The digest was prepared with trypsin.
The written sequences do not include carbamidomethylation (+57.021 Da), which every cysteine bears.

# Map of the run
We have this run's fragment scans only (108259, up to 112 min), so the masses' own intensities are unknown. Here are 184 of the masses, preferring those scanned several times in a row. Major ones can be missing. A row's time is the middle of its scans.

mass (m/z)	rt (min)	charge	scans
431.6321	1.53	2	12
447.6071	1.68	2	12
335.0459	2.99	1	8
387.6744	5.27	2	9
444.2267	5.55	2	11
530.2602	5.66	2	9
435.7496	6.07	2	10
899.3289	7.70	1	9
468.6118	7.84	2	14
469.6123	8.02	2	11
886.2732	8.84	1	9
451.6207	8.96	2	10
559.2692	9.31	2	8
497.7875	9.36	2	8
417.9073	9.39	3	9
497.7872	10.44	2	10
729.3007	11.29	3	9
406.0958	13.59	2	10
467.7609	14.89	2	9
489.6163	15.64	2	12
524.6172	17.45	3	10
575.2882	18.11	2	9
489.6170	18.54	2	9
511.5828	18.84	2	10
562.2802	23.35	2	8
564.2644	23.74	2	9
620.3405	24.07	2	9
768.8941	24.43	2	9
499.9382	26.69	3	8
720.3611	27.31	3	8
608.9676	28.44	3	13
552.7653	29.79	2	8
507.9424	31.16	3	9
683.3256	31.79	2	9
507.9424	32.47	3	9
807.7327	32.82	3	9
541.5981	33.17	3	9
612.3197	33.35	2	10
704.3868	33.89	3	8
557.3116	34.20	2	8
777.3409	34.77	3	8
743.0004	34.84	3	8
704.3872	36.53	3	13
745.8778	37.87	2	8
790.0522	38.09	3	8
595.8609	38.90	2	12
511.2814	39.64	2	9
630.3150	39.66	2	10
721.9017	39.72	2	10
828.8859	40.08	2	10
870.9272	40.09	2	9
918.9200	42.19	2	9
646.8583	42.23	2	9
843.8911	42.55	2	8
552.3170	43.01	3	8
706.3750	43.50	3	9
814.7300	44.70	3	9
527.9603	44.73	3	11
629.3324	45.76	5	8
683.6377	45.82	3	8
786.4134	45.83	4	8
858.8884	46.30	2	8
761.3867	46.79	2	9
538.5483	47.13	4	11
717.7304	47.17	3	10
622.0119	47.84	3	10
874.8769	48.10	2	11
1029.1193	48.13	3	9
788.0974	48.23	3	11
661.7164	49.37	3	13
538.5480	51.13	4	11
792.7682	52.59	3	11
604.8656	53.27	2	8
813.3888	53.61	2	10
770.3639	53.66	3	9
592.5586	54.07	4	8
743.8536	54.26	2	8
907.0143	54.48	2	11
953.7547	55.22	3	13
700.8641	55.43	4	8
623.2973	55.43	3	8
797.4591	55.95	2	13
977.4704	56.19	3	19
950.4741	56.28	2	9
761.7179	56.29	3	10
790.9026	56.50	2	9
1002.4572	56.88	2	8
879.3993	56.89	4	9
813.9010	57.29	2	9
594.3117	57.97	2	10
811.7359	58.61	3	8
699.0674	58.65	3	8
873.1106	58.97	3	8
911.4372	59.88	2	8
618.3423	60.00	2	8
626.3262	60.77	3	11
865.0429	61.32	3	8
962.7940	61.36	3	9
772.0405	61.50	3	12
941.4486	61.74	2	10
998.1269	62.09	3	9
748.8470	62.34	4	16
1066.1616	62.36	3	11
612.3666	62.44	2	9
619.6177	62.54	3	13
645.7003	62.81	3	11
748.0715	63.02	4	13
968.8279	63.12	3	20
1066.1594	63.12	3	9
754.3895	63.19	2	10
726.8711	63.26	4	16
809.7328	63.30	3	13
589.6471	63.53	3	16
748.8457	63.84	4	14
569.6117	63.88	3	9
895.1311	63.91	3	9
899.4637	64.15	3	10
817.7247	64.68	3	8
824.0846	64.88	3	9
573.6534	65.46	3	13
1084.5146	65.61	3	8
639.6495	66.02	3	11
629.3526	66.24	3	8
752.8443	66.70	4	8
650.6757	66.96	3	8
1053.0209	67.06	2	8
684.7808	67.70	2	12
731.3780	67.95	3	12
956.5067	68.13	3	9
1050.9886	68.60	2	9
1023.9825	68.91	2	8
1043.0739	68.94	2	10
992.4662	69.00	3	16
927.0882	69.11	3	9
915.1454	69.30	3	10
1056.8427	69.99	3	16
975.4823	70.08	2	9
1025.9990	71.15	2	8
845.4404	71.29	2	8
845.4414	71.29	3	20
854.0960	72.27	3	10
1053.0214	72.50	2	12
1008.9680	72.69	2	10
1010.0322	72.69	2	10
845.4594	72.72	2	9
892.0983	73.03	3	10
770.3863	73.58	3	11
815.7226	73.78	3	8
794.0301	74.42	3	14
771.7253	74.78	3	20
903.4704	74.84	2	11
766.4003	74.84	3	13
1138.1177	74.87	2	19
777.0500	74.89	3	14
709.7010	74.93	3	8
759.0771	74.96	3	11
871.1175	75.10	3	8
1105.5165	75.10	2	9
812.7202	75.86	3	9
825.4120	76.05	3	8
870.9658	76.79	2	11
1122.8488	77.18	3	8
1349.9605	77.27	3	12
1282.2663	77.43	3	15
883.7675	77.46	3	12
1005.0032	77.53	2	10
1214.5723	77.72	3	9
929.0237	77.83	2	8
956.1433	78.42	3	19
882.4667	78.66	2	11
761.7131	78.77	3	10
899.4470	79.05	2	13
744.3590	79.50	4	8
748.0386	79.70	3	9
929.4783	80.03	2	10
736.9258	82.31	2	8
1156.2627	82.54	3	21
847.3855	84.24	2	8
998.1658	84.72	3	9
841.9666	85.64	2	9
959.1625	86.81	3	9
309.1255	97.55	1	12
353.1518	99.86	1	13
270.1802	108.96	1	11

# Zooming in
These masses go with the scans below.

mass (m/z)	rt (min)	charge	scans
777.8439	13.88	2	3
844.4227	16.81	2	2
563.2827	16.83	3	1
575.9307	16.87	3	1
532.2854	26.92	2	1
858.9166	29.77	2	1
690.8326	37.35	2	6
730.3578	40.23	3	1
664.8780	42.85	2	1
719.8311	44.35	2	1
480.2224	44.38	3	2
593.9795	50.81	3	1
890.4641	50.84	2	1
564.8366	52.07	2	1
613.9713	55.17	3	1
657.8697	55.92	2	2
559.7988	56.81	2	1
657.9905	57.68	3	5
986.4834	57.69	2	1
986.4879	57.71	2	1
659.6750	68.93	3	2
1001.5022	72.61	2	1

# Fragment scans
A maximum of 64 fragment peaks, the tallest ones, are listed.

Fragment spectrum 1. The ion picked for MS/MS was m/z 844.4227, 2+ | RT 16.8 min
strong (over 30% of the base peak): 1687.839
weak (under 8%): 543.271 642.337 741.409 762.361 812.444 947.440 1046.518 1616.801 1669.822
Peak annotations:
762.361,y7
947.440,y9 +AN
1046.518,y10 +V
1616.801,y15
543.271,b5
642.337,b6 +V
741.409,b7 +V
812.444,b8 +A
1687.839,parent
Call: AKVEDVVANGTNEDVK [0.90]

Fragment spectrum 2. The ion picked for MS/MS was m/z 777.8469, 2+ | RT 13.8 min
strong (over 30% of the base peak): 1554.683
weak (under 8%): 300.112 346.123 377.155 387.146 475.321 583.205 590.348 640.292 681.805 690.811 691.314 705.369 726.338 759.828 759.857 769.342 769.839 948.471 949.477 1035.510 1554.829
Peak annotations:
475.321,y4
590.348,y5 +D
705.369,y6 +D
948.471,y8 +GW
1035.510,y9 +S
640.292,y11²⁺ +ED
690.811,y12²⁺ +T
681.805,y12-H2O²⁺
387.146,b4-H2O
769.342,parent-NH3²⁺
1554.683,parent
691.314,y12²⁺ iso1
949.477,y8 iso1
Call: SSTEDSGWDDSLKK [0.90]

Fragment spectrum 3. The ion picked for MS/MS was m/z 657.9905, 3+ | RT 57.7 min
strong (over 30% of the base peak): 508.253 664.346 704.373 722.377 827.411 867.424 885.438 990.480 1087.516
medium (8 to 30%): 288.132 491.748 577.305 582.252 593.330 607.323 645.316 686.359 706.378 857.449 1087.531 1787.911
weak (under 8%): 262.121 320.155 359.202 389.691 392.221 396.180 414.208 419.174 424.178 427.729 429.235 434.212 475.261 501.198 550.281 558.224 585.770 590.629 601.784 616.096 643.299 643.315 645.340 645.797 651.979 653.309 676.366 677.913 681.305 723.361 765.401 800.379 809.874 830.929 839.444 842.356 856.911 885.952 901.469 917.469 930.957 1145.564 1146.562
Peak annotations:
508.253,y4
607.323,y5 +V
664.346,y6 +G
827.411,y7 +Y
414.208,y7²⁺
990.480,y8 +Y
1087.531,y9 +P
722.377,b6
885.438,b7 +Y
491.748,b8²⁺ +P
1145.564,b9 +Y
681.305,y11-NH3²⁺
856.911,y14-NH3²⁺
475.261,b4-H2O
704.373,b6-H2O
867.424,b7-H2O
434.212,b7-H2O²⁺
645.797,b10-H2O²⁺
857.449,a7
651.979,parent-H2O³⁺
320.155,internal YGV
419.174,internal GVMM
1146.562,b9 iso1
Call: EILHTQYPYYGVMMVK [0.90]

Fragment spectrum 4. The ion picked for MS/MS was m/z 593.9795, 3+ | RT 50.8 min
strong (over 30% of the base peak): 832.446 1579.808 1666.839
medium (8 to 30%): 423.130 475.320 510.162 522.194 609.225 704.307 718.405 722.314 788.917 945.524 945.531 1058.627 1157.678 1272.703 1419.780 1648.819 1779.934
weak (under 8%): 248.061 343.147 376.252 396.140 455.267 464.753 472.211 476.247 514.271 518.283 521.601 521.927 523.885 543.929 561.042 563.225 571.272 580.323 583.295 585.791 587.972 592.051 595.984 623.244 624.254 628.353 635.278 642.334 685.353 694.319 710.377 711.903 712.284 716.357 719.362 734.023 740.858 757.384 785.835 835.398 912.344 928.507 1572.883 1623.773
Peak annotations:
376.252,y3 +TKK
475.320,y4 +V
718.405,y6 +NE
832.446,y7 +N
945.531,y8 +L
1058.627,y9 +I
1157.678,y10 +V
1272.703,y11 +D
1419.780,y12 +F
1579.808,y13 +C
1666.839,y14 +S
623.244,b5
722.314,b6 +V
835.398,b7 +I
928.507,y8-NH3
464.753,y8-NH3²⁺
1648.819,y14-H2O
704.307,b6-H2O
694.319,a6
587.972,parent-H2O³⁺
423.130,internal CFD
510.162,internal SCFD
Call: ISCFDVILNNEVTKK [0.99]

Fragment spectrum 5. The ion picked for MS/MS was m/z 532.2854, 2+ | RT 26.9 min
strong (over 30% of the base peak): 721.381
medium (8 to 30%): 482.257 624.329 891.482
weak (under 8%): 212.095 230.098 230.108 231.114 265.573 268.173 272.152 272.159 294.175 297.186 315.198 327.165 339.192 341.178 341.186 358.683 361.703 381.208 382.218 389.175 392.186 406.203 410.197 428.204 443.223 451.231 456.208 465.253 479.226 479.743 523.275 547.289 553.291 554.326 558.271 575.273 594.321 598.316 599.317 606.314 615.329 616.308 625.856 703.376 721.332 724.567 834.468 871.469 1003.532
Peak annotations:
294.175,y2 +FK
381.208,y3 +S
482.257,y4 +T
553.291,y5 +A
624.329,y6 +A
721.381,y7 +P
834.468,y8 +L
891.482,y9 +G
230.108,b3 +ATG
606.314,y6-H2O
703.376,y7-H2O
523.275,parent-H2O²⁺
272.159,internal TGL
341.178,internal PAAT
575.273,internal PAATSF
Call: ATGLPAATSFK [0.99]

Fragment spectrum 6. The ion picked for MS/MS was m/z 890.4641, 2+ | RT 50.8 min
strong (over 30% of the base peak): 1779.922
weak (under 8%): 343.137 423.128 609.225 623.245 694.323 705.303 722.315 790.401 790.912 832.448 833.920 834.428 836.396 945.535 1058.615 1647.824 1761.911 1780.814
The same neutral mass as scan 4, in a different charge state and at about the same time. The peaks in common include scan 4's b5, b6, y7, y8 and y9.
Peak annotations:
832.448,y7
945.535,y8 +L
1058.615,y9 +I
790.401,y13²⁺
833.920,y14²⁺ +S
623.245,b5
722.315,b6 +V
694.323,a6
1779.922,parent
834.428,y14²⁺ iso1
Call: ISCFDVILNNEVTKK [0.90]

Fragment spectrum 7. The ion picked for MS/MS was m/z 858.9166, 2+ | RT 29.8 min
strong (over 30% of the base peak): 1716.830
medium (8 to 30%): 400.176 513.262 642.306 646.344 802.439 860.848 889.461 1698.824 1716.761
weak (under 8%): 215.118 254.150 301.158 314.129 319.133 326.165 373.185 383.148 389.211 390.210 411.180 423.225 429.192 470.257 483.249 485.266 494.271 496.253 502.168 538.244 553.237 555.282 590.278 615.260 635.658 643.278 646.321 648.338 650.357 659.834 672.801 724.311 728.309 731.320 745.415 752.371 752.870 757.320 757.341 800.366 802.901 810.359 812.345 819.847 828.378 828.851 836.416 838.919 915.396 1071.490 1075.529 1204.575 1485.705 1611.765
Peak annotations:
389.211,y4
646.344,y7 +GTV
745.415,y8 +V
802.439,y9 +G
889.461,y10 +S
1075.529,y12 +DA
1204.575,y13 +E
752.371,y16²⁺ +GEI
400.176,b4
513.262,b5 +I
642.306,b6 +E
757.341,b7 +D
828.378,b8 +A
915.396,b9 +S
1071.490,b11 +GV
1485.705,y16-H2O
383.148,b4-NH3
810.359,b8-H2O
485.266,a5
1716.830,parent
429.192,internal GEIE
752.870,y16²⁺ iso1
Call: NVGEIEDASGVGTVGNAK [0.99]

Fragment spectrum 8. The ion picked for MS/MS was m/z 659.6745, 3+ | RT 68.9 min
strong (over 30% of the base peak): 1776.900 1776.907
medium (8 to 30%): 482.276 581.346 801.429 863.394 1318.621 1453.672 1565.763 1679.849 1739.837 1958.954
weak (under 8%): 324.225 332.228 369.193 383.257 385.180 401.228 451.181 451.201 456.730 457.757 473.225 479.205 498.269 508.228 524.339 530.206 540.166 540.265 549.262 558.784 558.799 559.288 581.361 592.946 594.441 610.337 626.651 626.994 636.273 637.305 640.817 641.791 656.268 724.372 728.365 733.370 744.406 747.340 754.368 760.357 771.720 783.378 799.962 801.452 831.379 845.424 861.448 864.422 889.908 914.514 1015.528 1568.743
Peak annotations: none
Call: unknown

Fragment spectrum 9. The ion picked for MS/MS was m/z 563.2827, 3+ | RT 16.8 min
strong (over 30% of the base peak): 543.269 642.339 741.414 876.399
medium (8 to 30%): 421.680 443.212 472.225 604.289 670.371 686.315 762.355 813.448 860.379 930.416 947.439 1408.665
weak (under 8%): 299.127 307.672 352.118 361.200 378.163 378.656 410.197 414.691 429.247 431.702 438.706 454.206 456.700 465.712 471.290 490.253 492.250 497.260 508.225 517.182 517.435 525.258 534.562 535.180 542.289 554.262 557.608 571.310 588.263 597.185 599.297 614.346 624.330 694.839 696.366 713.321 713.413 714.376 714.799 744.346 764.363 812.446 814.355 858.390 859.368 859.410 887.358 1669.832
Same neutral mass as scan 1, in a different charge state and at about the same time. Shared peaks include that scan's b5, b6, b7, b8, y7 and y9.
Peak annotations:
361.200,y3 +DVK
490.253,y4 +E
604.289,y5 +N
762.355,y7 +GT
876.399,y8 +N
438.706,y8²⁺
947.439,y9 +A
543.269,b5
642.339,b6 +V
741.414,b7 +V
812.446,b8 +A
492.250,b10²⁺ +NG
744.346,y7-H2O
858.390,y8-H2O
859.368,y8-NH3
930.416,y9-NH3
465.712,y9-NH3²⁺
686.315,y13-H2O²⁺
525.258,b5-H2O
624.330,b6-H2O
713.321,b14-NH3²⁺
614.346,a6
713.413,a7
557.608,parent-NH3³⁺
443.212,internal VEDV
Call: AKVEDVVANGTNEDVK [0.90]

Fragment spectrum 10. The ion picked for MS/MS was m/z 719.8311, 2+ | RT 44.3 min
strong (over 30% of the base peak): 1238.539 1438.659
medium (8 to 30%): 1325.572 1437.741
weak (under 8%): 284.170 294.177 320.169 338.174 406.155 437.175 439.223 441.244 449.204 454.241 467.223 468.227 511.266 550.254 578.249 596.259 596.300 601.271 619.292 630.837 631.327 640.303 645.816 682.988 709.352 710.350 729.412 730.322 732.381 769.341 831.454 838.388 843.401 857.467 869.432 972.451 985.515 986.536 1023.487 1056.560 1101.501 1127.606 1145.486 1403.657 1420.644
Peak annotations:
294.177,y2 +FK
441.244,y3 +F
601.271,y4 +C
730.322,y5 +E
843.401,y6 +L
972.451,y7 +E
1101.501,y8 +E
1238.539,y9 +H
1325.572,y10 +S
338.174,b3 +LSH
467.223,b4 +E
596.259,b5 +E
709.352,b6 +L
838.388,b7 +E
1145.486,b9 +CF
320.169,b3-H2O
449.204,b4-H2O
578.249,b5-H2O
439.223,a4
1438.659,parent
Call: LSHEELECFFK [0.99]

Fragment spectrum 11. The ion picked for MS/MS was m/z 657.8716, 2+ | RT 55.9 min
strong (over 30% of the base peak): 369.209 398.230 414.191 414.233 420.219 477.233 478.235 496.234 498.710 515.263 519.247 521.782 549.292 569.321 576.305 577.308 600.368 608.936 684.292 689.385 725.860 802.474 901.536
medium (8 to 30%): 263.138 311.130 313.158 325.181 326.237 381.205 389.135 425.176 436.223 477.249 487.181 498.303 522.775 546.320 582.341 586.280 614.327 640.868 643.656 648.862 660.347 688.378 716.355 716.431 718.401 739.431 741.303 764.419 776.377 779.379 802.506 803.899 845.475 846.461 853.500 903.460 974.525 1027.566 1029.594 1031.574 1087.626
Peak annotations:
420.219,y4
477.249,y5 +G
576.305,y6 +V
689.385,y7 +L
802.474,y8 +L
901.536,y9 +V
1029.594,y10 +Q
600.368,y12²⁺ +LG
414.191,b4
739.431,b7 +VLL
496.234,b5-NH3
648.862,parent-H2O²⁺
Call: DLGQVLLVGGSTR [0.99]

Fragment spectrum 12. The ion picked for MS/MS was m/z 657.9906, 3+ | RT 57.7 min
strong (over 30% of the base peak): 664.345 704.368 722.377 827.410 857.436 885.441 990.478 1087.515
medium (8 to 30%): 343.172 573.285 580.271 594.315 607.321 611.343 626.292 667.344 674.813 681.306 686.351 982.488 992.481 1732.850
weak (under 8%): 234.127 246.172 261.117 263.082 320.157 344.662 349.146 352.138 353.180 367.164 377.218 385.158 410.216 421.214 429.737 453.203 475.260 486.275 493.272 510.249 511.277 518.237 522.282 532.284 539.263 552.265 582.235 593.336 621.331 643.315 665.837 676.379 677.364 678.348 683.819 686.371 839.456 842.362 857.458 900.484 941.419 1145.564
Same precursor as scan 3 and at about the same time. Recurring here: that scan's b6, b7, b9, y5, y6, y7, y8 and y9.
Peak annotations:
377.218,y3 +MVK
607.321,y5 +VM
664.345,y6 +G
827.410,y7 +Y
990.478,y8 +Y
1087.515,y9 +P
493.272,b4
594.315,b5 +T
722.377,b6 +Q
885.441,b7 +Y
982.488,b8 +P
1145.564,b9 +Y
573.285,b9²⁺
681.306,y11-NH3²⁺
475.260,b4-H2O
704.368,b6-H2O
353.180,b6-NH3²⁺
674.813,b11-NH3²⁺
320.157,internal YGV
580.271,internal PYYGV
Call: EILHTQYPYYGVMMVK [0.99]

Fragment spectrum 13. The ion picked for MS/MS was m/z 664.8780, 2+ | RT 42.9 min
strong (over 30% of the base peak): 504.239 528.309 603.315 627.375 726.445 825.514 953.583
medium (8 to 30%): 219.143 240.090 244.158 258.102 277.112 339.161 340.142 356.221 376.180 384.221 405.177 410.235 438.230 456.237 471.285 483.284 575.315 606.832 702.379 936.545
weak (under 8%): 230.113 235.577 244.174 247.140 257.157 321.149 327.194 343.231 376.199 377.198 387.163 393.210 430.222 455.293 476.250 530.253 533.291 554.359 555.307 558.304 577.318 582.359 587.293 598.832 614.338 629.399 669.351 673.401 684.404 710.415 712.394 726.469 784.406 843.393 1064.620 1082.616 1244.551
Peak annotations:
343.231,y3 +VPK
471.285,y5 +GA
528.309,y6 +G
627.375,y7 +V
726.445,y8 +V
825.514,y9 +V
953.583,y10 +Q
1082.616,y11 +E
247.140,b2 +VF
376.180,b3 +E
504.239,b4 +Q
603.315,b5 +V
702.379,b6 +V
936.545,y10-NH3
1064.620,y11-H2O
533.291,y11-NH3²⁺
606.832,y12-NH3²⁺
784.406,b7-NH3
219.143,a2
476.250,a4
575.315,a5
Call: VFEQVVVGGAVPK [0.99]

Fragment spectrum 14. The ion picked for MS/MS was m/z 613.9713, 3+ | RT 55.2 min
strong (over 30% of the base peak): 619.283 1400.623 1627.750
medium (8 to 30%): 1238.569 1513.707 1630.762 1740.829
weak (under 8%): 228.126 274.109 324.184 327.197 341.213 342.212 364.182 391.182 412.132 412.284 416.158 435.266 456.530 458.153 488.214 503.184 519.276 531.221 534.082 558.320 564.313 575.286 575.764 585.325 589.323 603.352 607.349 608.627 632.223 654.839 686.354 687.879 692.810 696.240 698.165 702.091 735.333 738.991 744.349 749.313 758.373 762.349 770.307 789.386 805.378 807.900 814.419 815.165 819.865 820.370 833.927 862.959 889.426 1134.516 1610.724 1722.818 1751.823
Peak annotations:
575.764,y8²⁺
619.283,y9²⁺ +S
1400.623,y10 +Y
1513.707,y11 +I
1627.750,y12 +N
1740.829,y13 +I
327.197,b3 +VIN
1610.724,y12-NH3
805.378,y12-H2O²⁺
1722.818,y13-H2O
341.213,internal INI
364.182,internal IYS
503.184,internal SWND
Call: VINIYSWNDEFRQR [0.90]

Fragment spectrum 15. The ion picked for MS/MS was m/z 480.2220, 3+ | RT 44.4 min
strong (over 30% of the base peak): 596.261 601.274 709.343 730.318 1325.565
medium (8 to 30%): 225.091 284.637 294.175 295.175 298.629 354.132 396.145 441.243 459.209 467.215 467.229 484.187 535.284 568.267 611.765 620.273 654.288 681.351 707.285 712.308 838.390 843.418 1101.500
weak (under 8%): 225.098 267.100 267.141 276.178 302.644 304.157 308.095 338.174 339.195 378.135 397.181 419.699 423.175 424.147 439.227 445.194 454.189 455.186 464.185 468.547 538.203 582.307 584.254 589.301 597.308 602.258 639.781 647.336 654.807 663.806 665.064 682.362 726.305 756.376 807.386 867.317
Same neutral mass as scan 10, at another charge and at about the same time. Shared peaks include scan 10's b7, y2, y3, y4, y5, y6, y8 and y10.
Peak annotations:
294.175,y2 +FK
441.243,y3 +F
601.274,y4 +C
730.318,y5 +E
843.418,y6 +L
1101.500,y8 +EE
1325.565,y10 +SH
338.174,b3 +LSH
467.229,b4 +E
596.261,b5 +E
709.343,b6 +L
838.390,b7 +E
419.699,b7²⁺
584.254,y4-NH3
712.308,y5-H2O
654.288,y10-H2O²⁺
439.227,a4
568.267,a5
681.351,a6
225.098,internal SH
Call: LSHEELECFFK [0.99]

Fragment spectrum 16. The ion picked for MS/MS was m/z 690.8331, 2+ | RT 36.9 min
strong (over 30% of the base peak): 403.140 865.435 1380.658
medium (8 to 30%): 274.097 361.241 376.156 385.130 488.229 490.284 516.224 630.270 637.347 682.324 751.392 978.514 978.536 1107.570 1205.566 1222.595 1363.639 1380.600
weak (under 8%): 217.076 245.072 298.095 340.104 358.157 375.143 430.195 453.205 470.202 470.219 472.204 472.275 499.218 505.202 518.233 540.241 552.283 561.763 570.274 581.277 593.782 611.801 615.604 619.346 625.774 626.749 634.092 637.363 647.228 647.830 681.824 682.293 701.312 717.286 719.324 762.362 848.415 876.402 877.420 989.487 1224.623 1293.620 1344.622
Peak annotations:
361.241,y3 +TLK
490.284,y4 +E
637.363,y5 +F
751.392,y6 +N
865.435,y7 +N
978.536,y8 +I
1107.570,y9 +E
1222.595,y10 +D
611.801,y10²⁺
1293.620,y11 +A
274.097,b3 +SAD
403.140,b4 +E
516.224,b5 +I
630.270,b6 +N
472.275,y4-H2O
619.346,y5-H2O
848.415,y7-NH3
1205.566,y10-NH3
385.130,b4-H2O
488.229,a5
681.824,parent-H2O²⁺
682.324,parent-NH3²⁺
1380.658,parent
358.157,internal DEI
472.204,internal DEIN
505.202,internal NNFE
Call: SADEINNFETLK [0.99]

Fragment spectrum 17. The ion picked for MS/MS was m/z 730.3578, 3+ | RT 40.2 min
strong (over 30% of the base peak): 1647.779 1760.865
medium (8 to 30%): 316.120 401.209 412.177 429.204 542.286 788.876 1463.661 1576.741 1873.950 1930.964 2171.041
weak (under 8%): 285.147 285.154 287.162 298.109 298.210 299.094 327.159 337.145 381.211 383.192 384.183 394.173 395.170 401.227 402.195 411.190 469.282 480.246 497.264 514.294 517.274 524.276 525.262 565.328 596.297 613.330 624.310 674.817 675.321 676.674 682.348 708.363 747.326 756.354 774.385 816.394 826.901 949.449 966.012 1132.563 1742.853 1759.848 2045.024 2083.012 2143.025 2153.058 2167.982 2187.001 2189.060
Peak annotations:
517.274,y4
774.385,y6 +EQ
1132.563,y9 +ETK
624.310,y10²⁺ +D
674.817,y11²⁺ +T
1463.661,y12 +D
1576.741,y13 +I
788.876,y13²⁺
1647.779,y14 +A
1760.865,y15 +I
1873.950,y16 +I
1930.964,y17 +G
966.012,y17²⁺
2045.024,y18 +N
316.120,b4
429.204,b5 +I
542.286,b6 +I
613.330,b7 +A
708.363,b14²⁺
756.354,y6-H2O
1742.853,y15-H2O
298.109,b4-H2O
299.094,b4-NH3
411.190,b5-H2O
412.177,b5-NH3
524.276,b6-H2O
525.262,b6-NH3
596.297,b7-NH3
401.209,a5
514.294,a6
2189.060,parent
285.154,internal NGI
298.210,internal IIA
675.321,y11²⁺ iso1
Call: GSNGIIAIDTDETKEQPCIK [0.99]

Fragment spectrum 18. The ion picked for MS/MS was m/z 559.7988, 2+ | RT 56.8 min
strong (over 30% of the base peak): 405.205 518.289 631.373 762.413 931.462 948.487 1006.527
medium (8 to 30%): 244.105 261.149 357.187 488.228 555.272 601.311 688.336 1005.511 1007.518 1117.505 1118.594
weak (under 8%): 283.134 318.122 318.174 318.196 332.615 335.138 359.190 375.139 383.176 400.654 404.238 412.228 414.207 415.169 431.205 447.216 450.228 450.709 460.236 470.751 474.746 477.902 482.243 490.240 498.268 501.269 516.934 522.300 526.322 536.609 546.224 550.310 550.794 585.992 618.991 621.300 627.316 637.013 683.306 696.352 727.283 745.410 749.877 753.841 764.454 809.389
Peak annotations:
318.174,y3 +GNK
405.205,y4 +S
518.289,y5 +L
631.373,y6 +I
762.413,y7 +M
948.487,y8 +W
474.746,y8²⁺
1005.511,y9 +G
357.187,b3 +IGW
488.228,b4 +M
601.311,b5 +I
931.462,y8-NH3
460.236,a4
550.794,parent-H2O²⁺
1118.594,parent
244.105,internal GW
318.122,internal WM
431.205,internal WMI
Call: IGWMILSGNK [0.99]

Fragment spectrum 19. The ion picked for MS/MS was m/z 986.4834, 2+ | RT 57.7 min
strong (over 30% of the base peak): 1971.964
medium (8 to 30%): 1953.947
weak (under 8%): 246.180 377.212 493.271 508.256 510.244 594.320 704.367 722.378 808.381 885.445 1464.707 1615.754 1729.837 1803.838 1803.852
The same neutral mass as scan 12, at another charge and at about the same time. Shared peaks include that scan's b4, b5, b6 and b7.
Peak annotations:
246.180,y2 +VK
508.256,y4 +MM
1729.837,y14
493.271,b4
594.320,b5 +T
722.378,b6 +Q
885.445,b7 +Y
1464.707,b12
704.367,b6-H2O
1971.964,parent
Call: EILHTQYPYYGVMMVK [0.90]

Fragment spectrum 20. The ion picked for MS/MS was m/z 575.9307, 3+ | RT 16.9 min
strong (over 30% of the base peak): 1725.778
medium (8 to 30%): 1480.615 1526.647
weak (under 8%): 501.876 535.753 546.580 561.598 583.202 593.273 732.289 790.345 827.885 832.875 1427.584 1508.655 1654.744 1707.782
Peak annotations:
1427.584,y13
1526.647,y14 +V
1654.744,y15 +K
827.885,y15²⁺
1480.615,b14
790.345,b15²⁺ +V
1508.655,y14-H2O
732.289,b14-NH3²⁺
1725.778,parent
Call: AKVEDVVANGTNEDVK and a calcium ion in place of two protons (+37.947 Da), position not fixed by the fragments [0.30]

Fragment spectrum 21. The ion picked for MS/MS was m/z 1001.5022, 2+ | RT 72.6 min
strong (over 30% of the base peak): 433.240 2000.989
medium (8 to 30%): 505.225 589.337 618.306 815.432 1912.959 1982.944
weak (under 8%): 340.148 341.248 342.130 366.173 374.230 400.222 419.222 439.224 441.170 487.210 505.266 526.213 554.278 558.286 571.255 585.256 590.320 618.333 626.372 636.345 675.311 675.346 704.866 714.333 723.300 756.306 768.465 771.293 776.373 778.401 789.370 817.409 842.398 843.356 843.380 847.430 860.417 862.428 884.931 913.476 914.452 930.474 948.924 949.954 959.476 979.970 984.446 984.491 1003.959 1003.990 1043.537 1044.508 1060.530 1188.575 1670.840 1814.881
Peak annotations:
433.240,y4
589.337,y5 +R
815.432,y7 +PE
1043.537,y9 +NN
505.225,b4
618.306,b5 +L
789.370,b7 +GN
860.417,b8 +A
959.476,b9 +V
1912.959,b17
340.148,b3-H2O
487.210,b4-H2O
842.398,b8-H2O
843.380,b8-NH3
776.373,b14-H2O²⁺
Call: EIDFLGNAVNNPERPFVA [0.99]

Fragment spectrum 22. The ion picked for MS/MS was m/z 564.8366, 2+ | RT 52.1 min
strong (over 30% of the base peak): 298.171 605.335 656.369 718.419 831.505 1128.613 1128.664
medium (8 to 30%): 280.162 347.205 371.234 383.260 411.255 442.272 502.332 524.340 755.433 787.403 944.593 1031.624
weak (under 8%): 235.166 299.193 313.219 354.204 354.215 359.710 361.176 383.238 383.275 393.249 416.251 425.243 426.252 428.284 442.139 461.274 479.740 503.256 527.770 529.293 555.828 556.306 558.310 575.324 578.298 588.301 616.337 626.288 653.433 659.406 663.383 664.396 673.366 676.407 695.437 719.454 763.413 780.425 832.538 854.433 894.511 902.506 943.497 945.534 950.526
Peak annotations:
371.234,y3 +PVR
442.272,y4 +A
605.335,y5 +Y
718.419,y6 +I
359.710,y6²⁺
831.505,y7 +I
416.251,y7²⁺
944.593,y8 +L
1031.624,y9 +S
298.171,b3 +PSL
411.255,b4 +I
524.340,b5 +I
354.215,y3-NH3
425.243,y4-NH3
588.301,y5-NH3
280.162,b3-H2O
393.249,b4-H2O
383.260,a4
555.828,parent-H2O²⁺
1128.664,parent
461.274,internal IIYA
Call: PSLIIYAPVR [0.99]

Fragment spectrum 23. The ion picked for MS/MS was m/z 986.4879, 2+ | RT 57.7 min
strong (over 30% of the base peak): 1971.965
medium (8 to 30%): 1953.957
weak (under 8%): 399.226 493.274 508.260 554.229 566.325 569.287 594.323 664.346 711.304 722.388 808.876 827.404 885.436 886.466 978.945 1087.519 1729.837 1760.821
The same precursor as scan 19 and at about the same time. Shared peaks include that scan's b4, b5, b6, b7, y4 and y14.
Peak annotations:
508.260,y4
664.346,y6 +GV
827.404,y7 +Y
1087.519,y9 +PY
808.876,y13²⁺
1729.837,y14 +L
493.274,b4
594.323,b5 +T
722.388,b6 +Q
885.436,b7 +Y
566.325,a5
1971.965,parent
Call: EILHTQYPYYGVMMVK [0.90]

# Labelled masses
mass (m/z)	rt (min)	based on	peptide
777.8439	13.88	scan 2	SSTEDSGWDDSLKK
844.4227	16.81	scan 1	AKVEDVVANGTNEDVK
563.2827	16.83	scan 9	AKVEDVVANGTNEDVK
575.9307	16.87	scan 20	AKVEDVVANGTNEDVK + a calcium ion in place of two protons (+37.947 Da) (site open) (only a guess)
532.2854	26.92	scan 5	ATGLPAATSFK
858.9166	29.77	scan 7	NVGEIEDASGVGTVGNAK
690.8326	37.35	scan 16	SADEINNFETLK
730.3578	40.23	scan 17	GSNGIIAIDTDETKEQPCIK
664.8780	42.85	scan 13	VFEQVVVGGAVPK
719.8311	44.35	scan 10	LSHEELECFFK
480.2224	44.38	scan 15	LSHEELECFFK
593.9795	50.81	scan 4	ISCFDVILNNEVTKK
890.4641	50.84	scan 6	ISCFDVILNNEVTKK
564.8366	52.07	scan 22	PSLIIYAPVR
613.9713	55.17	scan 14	VINIYSWNDEFRQR
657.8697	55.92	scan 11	DLGQVLLVGGSTR
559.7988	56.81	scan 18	IGWMILSGNK
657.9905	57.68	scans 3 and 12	EILHTQYPYYGVMMVK
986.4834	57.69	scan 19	EILHTQYPYYGVMMVK
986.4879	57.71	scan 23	EILHTQYPYYGVMMVK
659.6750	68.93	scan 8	not assigned
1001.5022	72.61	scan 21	EIDFLGNAVNNPERPFVA